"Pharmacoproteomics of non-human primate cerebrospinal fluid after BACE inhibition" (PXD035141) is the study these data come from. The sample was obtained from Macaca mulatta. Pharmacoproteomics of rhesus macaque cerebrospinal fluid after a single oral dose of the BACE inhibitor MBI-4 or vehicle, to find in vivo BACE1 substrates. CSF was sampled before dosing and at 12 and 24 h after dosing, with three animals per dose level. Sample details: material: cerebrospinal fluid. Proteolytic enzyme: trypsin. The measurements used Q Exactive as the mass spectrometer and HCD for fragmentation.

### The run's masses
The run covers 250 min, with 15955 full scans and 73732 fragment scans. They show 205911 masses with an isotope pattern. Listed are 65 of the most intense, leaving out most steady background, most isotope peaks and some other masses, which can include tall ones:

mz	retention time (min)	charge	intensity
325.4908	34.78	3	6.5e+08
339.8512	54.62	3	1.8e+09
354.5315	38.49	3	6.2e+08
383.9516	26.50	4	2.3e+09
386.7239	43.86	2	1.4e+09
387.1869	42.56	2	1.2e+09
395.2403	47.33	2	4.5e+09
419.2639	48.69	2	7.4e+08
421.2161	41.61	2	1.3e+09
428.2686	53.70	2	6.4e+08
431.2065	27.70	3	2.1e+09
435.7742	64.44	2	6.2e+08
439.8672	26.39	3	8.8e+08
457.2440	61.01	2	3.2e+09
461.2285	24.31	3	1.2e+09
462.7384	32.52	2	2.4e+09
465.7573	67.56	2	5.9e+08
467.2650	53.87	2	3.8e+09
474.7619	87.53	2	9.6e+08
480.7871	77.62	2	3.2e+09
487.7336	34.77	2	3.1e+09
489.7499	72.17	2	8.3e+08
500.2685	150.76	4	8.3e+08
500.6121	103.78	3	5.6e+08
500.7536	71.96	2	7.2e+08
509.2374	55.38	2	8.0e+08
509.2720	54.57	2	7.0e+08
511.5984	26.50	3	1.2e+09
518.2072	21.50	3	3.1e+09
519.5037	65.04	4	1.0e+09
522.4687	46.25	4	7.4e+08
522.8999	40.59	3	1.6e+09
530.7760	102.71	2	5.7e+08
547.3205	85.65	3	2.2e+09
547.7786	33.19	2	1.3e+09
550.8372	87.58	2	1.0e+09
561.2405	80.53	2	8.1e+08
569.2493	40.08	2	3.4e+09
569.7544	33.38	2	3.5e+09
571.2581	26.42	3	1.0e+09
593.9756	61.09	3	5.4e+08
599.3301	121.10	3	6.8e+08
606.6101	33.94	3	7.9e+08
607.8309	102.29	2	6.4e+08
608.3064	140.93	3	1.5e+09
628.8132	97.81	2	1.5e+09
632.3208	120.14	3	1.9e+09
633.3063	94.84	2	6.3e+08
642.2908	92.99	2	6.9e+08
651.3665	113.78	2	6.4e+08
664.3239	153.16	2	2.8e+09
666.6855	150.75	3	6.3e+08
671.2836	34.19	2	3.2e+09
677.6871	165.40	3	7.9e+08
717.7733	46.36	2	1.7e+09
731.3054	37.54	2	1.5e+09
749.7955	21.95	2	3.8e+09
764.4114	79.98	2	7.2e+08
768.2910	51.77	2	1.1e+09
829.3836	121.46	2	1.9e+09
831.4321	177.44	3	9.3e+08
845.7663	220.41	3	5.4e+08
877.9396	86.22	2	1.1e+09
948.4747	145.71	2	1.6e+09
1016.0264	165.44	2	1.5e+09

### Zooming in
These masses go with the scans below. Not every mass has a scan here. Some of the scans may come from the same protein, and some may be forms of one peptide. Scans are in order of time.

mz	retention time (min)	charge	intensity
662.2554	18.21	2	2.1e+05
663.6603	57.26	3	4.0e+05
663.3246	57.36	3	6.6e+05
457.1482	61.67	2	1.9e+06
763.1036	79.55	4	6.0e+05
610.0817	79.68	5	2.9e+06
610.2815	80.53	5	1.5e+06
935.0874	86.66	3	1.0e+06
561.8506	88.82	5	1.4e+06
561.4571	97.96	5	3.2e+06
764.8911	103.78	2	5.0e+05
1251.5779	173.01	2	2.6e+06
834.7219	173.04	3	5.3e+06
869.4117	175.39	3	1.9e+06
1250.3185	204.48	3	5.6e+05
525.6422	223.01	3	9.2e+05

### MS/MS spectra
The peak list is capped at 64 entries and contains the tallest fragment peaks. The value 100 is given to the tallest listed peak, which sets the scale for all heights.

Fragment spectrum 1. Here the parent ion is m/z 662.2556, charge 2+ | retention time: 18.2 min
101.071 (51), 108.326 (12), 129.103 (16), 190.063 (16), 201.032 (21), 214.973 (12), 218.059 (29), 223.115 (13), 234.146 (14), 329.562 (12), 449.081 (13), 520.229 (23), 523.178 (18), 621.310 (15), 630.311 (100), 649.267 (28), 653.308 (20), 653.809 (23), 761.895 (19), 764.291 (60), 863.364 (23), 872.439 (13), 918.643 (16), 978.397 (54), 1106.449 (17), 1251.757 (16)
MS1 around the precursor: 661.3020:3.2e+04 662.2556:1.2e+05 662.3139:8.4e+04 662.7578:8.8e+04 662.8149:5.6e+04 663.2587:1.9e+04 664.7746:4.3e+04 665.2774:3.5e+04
Annotated peaks: Imm-Q = 101.071, a2 = 190.063, b2 = 218.059, y4 = 520.229, y5 = 649.267, y6 = 764.291, y7 = 863.364, y8 = 978.397, y9 = 1106.449
Call: GC(+57.02)QDVDEC(+57.02)ANR
Est. probability: 0.99
From: Latent-transforming growth factor beta-binding protein 2 (LTBP2, F7DH92)

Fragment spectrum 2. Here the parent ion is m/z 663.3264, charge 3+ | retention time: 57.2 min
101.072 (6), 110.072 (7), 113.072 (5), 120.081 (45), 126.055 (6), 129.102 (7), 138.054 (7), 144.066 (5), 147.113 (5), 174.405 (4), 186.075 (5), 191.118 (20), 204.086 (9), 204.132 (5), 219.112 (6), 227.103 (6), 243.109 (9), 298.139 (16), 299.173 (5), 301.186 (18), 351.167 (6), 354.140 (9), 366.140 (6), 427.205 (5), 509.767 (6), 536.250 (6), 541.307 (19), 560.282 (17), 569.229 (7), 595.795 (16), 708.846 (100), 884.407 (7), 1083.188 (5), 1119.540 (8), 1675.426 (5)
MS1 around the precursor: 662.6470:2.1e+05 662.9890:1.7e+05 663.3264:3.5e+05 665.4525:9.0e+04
Annotated peaks: a2 = 101.072, Imm-H = 110.072, int. PE = 227.103, b4 = 243.109, int. PEA = 298.139, b5-NH3 = 354.140, y5 = 541.307, y11^2 = 560.282, y12^2 = 595.795, y14^2 = 708.846, y11 = 1119.540
Call: GAGGQSIPEAPTGDHAPAPTR selected as M+1
Est. probability: 0.90
From: Latent-transforming growth factor beta-binding protein 2 (LTBP2, F7DH92)

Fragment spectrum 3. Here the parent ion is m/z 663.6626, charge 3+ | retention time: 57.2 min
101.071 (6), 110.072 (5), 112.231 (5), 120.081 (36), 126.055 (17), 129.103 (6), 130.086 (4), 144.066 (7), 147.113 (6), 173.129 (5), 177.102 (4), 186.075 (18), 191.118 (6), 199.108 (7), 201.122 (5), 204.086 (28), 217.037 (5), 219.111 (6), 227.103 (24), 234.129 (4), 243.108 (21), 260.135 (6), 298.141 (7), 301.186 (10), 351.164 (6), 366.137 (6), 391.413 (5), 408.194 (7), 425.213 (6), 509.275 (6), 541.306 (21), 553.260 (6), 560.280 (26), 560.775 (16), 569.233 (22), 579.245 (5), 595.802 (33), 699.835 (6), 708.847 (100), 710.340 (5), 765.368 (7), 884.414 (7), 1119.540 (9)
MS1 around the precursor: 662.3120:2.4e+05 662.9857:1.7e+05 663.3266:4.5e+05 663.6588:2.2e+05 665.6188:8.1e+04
Annotated peaks: a2 = 101.071, Imm-H = 110.072, int. SI-CO = 173.129, int. PT = 199.108, int. SI = 201.122, int. PE = 227.103, b4 = 243.108, int. PEA = 298.141, y5 = 541.306, int. PEAPTG = 553.260, y11^2 = 560.280, y12^2 = 595.802, y14-H2O^2 = 699.835, y14^2 = 708.847, y11 = 1119.540
Call: GAGGQSIPEAPTGDHAPAPTR selected as M+2
Est. probability: 0.90
From: Latent-transforming growth factor beta-binding protein 2 (LTBP2, F7DH92)

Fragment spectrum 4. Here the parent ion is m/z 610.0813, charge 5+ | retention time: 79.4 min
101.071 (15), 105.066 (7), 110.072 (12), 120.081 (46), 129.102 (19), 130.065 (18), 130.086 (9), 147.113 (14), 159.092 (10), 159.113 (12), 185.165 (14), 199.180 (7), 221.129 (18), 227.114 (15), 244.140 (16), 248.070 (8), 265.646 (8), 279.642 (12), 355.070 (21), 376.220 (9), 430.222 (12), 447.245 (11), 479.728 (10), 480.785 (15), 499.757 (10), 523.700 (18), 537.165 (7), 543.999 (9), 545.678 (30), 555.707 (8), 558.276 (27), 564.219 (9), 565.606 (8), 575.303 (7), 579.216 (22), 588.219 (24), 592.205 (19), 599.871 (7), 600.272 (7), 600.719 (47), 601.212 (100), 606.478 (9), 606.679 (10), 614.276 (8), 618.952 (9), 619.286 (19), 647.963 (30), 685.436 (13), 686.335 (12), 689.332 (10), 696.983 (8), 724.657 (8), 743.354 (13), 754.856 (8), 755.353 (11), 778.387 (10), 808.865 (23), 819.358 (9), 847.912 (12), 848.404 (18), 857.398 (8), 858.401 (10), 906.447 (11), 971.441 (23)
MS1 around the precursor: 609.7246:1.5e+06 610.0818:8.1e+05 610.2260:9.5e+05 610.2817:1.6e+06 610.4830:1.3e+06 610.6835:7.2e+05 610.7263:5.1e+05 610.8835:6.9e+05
Annotated peaks: Imm-Q = 101.071, Imm-H = 110.072, Imm-F = 120.081, y1-H2O = 129.102, y1-NH3 = 130.086, y1 = 147.113, Imm-W = 159.092, b2-NH3 = 227.114, b2 = 244.140, b4^2 = 279.642, y3 = 376.220, b3 = 430.222, b8^2 = 479.728, b4 = 558.276, y14^3 = 565.606, prec-H2O^5 = 606.478, prec-NH3^5 = 606.679, y15^3 = 618.952, y15^3 13C = 619.286, y16^3 = 647.963, b5 = 686.335, y11^2 = 689.332, y17^3 = 696.983, b6 = 743.354, y12^2 = 754.856, y12^2 13C = 755.353, y14^2 = 847.912, b7 = 857.398, y16^2 = 971.441
Call: SRWQQGNTFSC(+57.02)SVMHEALHNHYTQK
Est. probability: 0.99
From: Ig-like domain-containing protein (F7HL06)

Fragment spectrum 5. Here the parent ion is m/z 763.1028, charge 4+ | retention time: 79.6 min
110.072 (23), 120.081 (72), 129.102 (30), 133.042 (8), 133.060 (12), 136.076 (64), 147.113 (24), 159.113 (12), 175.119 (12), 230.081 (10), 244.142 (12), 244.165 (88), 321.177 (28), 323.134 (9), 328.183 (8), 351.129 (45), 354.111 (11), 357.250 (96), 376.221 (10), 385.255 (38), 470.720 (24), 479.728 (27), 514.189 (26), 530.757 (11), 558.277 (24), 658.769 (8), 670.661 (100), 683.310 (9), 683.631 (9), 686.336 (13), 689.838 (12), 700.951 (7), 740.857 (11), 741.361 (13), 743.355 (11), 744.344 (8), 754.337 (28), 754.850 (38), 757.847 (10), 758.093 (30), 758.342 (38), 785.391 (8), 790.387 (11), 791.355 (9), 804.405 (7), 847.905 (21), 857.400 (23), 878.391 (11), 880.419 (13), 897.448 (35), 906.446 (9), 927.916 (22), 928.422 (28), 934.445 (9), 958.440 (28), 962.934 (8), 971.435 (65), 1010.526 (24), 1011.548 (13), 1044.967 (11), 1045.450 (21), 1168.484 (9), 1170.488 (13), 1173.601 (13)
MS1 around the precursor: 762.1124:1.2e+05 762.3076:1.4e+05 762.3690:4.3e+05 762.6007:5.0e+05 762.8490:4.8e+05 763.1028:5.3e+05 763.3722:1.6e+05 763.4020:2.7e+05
Annotated peaks: Imm-H = 110.072, Imm-F = 120.081, y1-H2O = 129.102, Imm-C(cam) = 133.042, Imm-Y = 136.076, y1 = 147.113, b2 = 244.142, y3 = 376.221, b8-H2O^2 = 470.720, b8^2 = 479.728, b4 = 558.277, b5 = 686.336, b6 = 743.355, y12^2 = 754.850, prec-H2O^4 = 757.847, prec-NH3^4 = 758.093, prec-NH3^4 13C = 758.342, y6 = 790.387, y13^2 = 804.405, y14^2 = 847.905, b7 = 857.400, y15^2 = 927.916, y15^2 13C = 928.422, b8 = 958.440, y16-NH3^2 = 962.934, y16^2 = 971.435, y17^2 = 1044.967
Call: SRWQQGNTFSC(+57.02)SVMHEALHNHYTQK selected as M+3
Est. probability: 0.99
From: Ig-like domain-containing protein (F7HL06)

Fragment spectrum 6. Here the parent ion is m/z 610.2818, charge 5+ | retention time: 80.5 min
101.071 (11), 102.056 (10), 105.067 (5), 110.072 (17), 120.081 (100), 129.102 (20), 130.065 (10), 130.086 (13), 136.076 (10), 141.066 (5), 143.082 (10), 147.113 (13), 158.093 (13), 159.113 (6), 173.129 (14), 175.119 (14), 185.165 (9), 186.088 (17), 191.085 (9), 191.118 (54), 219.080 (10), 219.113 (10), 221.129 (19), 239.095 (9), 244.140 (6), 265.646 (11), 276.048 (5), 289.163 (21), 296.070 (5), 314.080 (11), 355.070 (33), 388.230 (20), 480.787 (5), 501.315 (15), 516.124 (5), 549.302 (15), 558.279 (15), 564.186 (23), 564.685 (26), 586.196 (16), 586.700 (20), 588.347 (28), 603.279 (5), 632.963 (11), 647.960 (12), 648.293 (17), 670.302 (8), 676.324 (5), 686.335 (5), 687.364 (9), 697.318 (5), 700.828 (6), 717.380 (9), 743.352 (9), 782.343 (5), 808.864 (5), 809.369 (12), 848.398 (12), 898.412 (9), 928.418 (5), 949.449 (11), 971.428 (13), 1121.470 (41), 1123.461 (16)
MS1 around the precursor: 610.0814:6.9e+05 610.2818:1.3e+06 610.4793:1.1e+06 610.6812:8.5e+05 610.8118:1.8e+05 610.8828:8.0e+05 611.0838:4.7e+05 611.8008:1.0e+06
Annotated peaks: Imm-Q = 101.071, Imm-E = 102.056, Imm-H = 110.072, Imm-F = 120.081, y1-H2O = 129.102, y1-NH3 = 130.086, Imm-Y = 136.076, y1 = 147.113, b2 = 244.140, b4 = 558.279, y16^3 = 647.960, y16^3 13C = 648.293, b5 = 686.335, b6 = 743.352, y16^2 = 971.428
Call: SRWQQGNTFSC(+57.02)SVMHEALHNHYTQK selected as M+1
Est. probability: 0.60
Alternatives: SRWQQGNTFSC(+57.02)SVMHEALHN(+0.98)HYTQK (prob. 0.20); SRWQQGNTFSC(+57.02)SVMHEALHNHYTQ(+0.98)K (prob. 0.05)
The extra dalton could be deamidation or an isotope peak.
From: Ig-like domain-containing protein (F7HL06)

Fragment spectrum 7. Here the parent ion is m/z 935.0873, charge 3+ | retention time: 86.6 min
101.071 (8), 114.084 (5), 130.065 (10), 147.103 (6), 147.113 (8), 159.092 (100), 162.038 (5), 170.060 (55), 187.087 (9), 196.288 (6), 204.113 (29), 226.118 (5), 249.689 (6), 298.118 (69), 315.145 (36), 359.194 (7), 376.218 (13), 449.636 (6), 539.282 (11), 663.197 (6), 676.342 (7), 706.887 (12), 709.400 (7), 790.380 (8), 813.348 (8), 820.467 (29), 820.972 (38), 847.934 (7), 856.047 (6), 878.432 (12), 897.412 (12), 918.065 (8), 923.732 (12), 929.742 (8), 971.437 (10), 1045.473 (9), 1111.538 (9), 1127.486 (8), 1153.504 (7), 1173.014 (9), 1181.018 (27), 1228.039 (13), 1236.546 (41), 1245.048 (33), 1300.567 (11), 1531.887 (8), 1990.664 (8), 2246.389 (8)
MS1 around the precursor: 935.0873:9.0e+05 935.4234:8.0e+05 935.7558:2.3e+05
Compared with scan 4, the neutral mass is about 243.13 Da lighter. Shared peaks include that scan's y1, y3 and y16^2. Shifted by that mass: that scan's b4 to 315.145 (b2 here).
Annotated peaks: Imm-Q = 101.071, y1 = 147.113, Imm-W = 159.092, b2-NH3 = 298.118, b2 = 315.145, y3-NH3 = 359.194, y3 = 376.218, y4 = 539.282, y5 = 676.342, y6 = 790.380, y16^2 = 971.437, y20^2 = 1181.018, y21-NH3^2 = 1236.546, y21^2 = 1245.048, y22-NH3^2 = 1300.567
Call: WQQGNTFSC(+57.02)SVMHEALHNHYTQK
Est. probability: 0.90
From: Ig-like domain-containing protein (F7HL06)

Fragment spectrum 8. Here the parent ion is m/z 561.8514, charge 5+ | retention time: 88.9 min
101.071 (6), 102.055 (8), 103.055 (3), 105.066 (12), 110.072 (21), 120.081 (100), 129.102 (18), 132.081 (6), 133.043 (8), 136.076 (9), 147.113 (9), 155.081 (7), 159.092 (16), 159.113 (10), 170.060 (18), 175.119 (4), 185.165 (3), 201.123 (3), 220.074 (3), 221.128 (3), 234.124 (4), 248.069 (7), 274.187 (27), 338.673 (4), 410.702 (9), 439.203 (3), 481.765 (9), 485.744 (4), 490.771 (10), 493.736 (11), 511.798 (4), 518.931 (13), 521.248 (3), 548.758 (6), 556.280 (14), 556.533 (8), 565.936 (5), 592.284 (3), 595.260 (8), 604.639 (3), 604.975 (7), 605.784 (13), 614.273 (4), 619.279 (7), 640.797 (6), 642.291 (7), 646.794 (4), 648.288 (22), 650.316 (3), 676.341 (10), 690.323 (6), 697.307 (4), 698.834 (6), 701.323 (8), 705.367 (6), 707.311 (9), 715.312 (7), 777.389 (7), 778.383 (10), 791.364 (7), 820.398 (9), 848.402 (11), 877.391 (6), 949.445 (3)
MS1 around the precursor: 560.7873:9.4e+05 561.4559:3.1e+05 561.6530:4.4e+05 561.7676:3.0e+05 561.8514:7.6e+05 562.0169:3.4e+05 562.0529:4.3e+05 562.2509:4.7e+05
Annotated peaks: Imm-Q = 101.071, Imm-E = 102.055, Imm-H = 110.072, Imm-F = 120.081, y1-H2O = 129.102, Imm-C(cam) = 133.043, Imm-Y = 136.076, y1 = 147.113, Imm-W = 159.092, y5^2 = 338.673, y14^3 = 565.936, b5 = 614.273, y15^3 = 619.279, y16^3 = 648.288, y5 = 676.341, y17^3 = 697.307, b6 = 715.312, y6 = 791.364, y14^2 = 848.402
Call: WQQGNTFSC(+57.02)SVMHEALHN(+0.98)HYTQK selected as M+1
Est. probability: 0.40
From: Ig-like domain-containing protein (F7HL06), if the peptide is right

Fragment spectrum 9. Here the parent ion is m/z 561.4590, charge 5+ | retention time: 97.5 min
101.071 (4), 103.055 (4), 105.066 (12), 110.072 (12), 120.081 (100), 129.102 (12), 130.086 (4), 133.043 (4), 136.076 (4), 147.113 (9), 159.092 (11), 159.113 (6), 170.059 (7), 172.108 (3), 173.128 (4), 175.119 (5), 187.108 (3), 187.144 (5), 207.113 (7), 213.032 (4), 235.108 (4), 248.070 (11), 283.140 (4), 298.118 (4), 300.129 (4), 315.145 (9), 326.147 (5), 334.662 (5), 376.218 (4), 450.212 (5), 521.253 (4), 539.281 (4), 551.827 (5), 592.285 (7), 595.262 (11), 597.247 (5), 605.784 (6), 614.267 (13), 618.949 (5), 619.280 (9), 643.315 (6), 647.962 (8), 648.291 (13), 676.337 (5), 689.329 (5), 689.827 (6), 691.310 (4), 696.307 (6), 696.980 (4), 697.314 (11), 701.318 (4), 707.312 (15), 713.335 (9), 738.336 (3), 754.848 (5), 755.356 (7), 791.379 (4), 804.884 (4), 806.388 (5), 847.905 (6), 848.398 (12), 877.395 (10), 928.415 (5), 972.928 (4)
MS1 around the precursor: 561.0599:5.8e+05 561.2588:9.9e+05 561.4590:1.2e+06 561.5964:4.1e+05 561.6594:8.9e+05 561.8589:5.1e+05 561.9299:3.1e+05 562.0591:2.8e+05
Same neutral mass as scan 7, at another charge, but 11 min later. Recurring here: scan 7's b2, y1, y3, y4 and y5.
Annotated peaks: Imm-Q = 101.071, Imm-H = 110.072, Imm-F = 120.081, y1-H2O = 129.102, y1-NH3 = 130.086, Imm-C(cam) = 133.043, Imm-Y = 136.076, y1 = 147.113, Imm-W = 159.092, int. SV-CO = 159.113, int. SV = 187.108, int. FS-CO = 207.113, int. FS = 235.108, int. SC(+57.02) = 248.070, b2-NH3 = 298.118, int. QGN = 300.129, b2 = 315.145, y3 = 376.218, y4 = 539.281, b5-NH3 = 597.247, b5 = 614.267, y15^3 = 618.949, y15^3 13C = 619.280, y16^3 = 647.962, y16^3 13C = 648.291, y5 = 676.337, y11^2 = 689.329, y11^2 13C = 689.827, y17^3 = 696.980, b6-H2O = 697.314, y12^2 = 754.848, y12^2 13C = 755.356, y14^2 = 847.905
Call: WQQGNTFSC(+57.02)SVMHEALHNHYTQK
Est. probability: 0.90
From: Ig-like domain-containing protein (F7HL06)

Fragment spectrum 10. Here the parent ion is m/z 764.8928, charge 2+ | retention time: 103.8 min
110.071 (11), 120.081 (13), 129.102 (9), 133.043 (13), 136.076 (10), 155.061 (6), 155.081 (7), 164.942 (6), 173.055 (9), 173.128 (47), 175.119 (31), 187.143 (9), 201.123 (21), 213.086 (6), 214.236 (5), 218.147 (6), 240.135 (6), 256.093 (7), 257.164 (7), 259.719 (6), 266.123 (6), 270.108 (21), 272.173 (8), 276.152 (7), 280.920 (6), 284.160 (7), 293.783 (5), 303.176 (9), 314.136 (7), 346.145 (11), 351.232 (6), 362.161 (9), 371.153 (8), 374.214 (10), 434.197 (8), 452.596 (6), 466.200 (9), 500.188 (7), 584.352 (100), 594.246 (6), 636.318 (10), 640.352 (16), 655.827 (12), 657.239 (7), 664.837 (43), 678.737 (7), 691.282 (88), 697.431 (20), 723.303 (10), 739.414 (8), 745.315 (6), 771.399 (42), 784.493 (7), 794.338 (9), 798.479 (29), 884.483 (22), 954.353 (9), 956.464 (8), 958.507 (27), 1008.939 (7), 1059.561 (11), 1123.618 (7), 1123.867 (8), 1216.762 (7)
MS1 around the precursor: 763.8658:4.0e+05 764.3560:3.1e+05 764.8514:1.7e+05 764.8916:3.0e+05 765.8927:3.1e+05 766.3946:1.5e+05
Annotated peaks: Imm-C(cam) = 133.043, int. GP = 155.081, a2 = 173.128, y1 = 175.119, b2 = 201.123, int. PD = 213.086, b3-H2O = 240.135, int. GPD = 270.108, y2 = 303.176, int. PDT = 314.136, int. GPDT = 371.153, y3 = 374.214, y5 = 584.352, y11^2 = 636.318, y12-H2O^2 = 655.827, y12^2 = 664.837, y6 = 697.431, y7 = 798.479, y8 = 958.507, y9 = 1059.561
Call: SLGPDTC(+57.02)TLPLAQR
Est. probability: 0.99
From: Latent-transforming growth factor beta-binding protein 2 (LTBP2, F7DH92)

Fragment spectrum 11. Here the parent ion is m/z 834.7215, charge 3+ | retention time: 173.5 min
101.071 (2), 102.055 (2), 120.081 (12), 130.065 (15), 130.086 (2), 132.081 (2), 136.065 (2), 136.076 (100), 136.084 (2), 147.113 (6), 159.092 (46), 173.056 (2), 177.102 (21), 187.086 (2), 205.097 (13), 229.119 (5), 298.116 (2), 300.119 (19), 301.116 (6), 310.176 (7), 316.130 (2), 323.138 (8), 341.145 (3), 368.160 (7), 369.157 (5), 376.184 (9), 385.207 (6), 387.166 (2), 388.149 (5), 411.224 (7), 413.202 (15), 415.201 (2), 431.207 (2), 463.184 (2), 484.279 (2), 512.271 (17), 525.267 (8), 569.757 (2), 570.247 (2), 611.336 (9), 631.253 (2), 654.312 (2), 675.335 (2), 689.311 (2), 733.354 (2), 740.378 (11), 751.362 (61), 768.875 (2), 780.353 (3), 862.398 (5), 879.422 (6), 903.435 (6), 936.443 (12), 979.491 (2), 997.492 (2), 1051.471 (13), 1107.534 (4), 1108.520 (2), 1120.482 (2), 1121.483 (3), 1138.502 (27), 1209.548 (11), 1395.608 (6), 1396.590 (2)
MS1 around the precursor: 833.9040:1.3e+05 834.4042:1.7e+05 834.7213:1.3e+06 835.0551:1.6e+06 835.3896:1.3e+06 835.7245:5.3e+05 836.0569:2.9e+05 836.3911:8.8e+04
Annotated peaks: Imm-Q = 101.071, Imm-E = 102.055, Imm-F = 120.081, y1-NH3 = 130.086, Imm-Y = 136.076, y1 = 147.113, Imm-W = 159.092, int. N(+0.98)G = 173.056, a2 = 177.102, b2-H2O = 187.086, b2 = 205.097, int. DI = 229.119, int. EW-H2O = 298.116, int. PSD = 300.119, int. N(+0.98)GQ = 301.116, y2 = 310.176, int. EW = 316.130, int. PEN = 341.145, b3 = 368.160, int. EWA-H2O = 369.157, y6^2 = 376.184, int. EWA = 387.166, int. SN(+0.98)GQ = 388.149, y3 = 411.224, int. PSDI = 413.202, int. VEW = 415.201, y7-H2O^2 = 431.207, int. YPSD = 463.184, int. PSDIV = 512.271, y4 = 525.267, y10^2 = 569.757, int. PSDIVV = 611.336, y5 = 654.312, y12-H2O^2 = 689.311, y6-H2O = 733.354, y6 = 751.362, b7 = 780.353, y7-NH3 = 862.398, b8 = 879.422, y8 = 936.443, y9 = 1051.471, b10 = 1107.534, y10-H2O = 1120.482, y10-NH3 = 1121.483, y10 = 1138.502, y11 = 1209.548, y12 = 1395.608
Call: GFYPSDIVVEWASN(+0.98)GQPENTYK
Est. probability: 0.99
From: Ig-like domain-containing protein (F7HL06)

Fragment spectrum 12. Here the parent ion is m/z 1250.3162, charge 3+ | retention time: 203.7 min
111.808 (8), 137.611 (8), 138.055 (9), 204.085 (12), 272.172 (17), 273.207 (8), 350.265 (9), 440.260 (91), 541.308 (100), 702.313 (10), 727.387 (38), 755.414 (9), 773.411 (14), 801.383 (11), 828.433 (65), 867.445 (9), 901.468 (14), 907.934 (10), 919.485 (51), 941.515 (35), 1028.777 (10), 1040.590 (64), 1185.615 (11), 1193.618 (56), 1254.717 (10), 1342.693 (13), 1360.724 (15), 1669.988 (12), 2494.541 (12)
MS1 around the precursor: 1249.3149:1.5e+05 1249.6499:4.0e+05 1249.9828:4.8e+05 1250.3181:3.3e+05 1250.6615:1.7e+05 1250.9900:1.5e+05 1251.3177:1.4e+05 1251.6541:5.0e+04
Annotated peaks: no ion series assigned
Call: none found

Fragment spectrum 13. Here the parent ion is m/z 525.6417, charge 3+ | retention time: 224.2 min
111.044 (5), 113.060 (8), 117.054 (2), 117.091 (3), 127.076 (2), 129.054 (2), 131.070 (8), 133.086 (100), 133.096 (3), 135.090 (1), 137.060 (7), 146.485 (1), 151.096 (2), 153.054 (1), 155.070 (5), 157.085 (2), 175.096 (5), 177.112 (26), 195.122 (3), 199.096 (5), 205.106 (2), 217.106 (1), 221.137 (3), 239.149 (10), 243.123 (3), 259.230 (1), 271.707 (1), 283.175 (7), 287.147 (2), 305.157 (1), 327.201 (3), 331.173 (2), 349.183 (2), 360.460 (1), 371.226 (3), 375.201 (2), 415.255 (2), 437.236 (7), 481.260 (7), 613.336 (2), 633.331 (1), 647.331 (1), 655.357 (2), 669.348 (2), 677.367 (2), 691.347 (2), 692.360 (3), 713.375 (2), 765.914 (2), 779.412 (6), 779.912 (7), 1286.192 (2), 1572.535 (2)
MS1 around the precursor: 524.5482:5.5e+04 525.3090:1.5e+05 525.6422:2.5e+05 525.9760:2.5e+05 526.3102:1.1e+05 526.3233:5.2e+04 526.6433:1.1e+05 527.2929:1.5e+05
Annotated peaks: no ion series assigned
Call: no confident match

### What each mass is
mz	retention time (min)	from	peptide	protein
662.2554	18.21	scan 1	GC(+57.02)QDVDEC(+57.02)ANR	LTBP2
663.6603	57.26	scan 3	GAGGQSIPEAPTGDHAPAPTR selected as M+2	LTBP2
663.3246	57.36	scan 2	GAGGQSIPEAPTGDHAPAPTR selected as M+1	LTBP2
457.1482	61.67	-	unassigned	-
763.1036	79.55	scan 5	SRWQQGNTFSC(+57.02)SVMHEALHNHYTQK selected as M+3	Ig-like domain-containing protein (F7HL06)
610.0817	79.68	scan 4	SRWQQGNTFSC(+57.02)SVMHEALHNHYTQK	Ig-like domain-containing protein (F7HL06)
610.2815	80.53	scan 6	SRWQQGNTFSC(+57.02)SVMHEALHNHYTQK selected as M+1 (uncertain)	Ig-like domain-containing protein (F7HL06)
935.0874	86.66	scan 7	WQQGNTFSC(+57.02)SVMHEALHNHYTQK	Ig-like domain-containing protein (F7HL06)
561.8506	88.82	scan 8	WQQGNTFSC(+57.02)SVMHEALHN(+0.98)HYTQK selected as M+1 (only a guess)	Ig-like domain-containing protein (F7HL06), if the peptide is right
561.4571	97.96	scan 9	WQQGNTFSC(+57.02)SVMHEALHNHYTQK	Ig-like domain-containing protein (F7HL06)
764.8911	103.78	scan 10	SLGPDTC(+57.02)TLPLAQR	LTBP2
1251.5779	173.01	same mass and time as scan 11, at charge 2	GFYPSDIVVEWASN(+0.98)GQPENTYK	Ig-like domain-containing protein (F7HL06)
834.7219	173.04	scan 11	GFYPSDIVVEWASN(+0.98)GQPENTYK	Ig-like domain-containing protein (F7HL06)
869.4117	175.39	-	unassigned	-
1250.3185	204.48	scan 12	unassigned	-
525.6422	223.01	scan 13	unassigned	-

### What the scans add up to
- Scans 1, 2, 3 and 10: 3 peptides of Latent-transforming growth factor beta-binding protein 2 (LTBP2, F7DH92). These scans cover residues 683-696, 1054-1064 and 1396-1416 of its 1827 residues.
- Scans 4, 5, 6, 7, 9 and 11: 3 peptides of Ig-like domain-containing protein (F7HL06). These scans cover residues 288-309 and 332-356 of its 438 residues. Scan 8 may belong here too.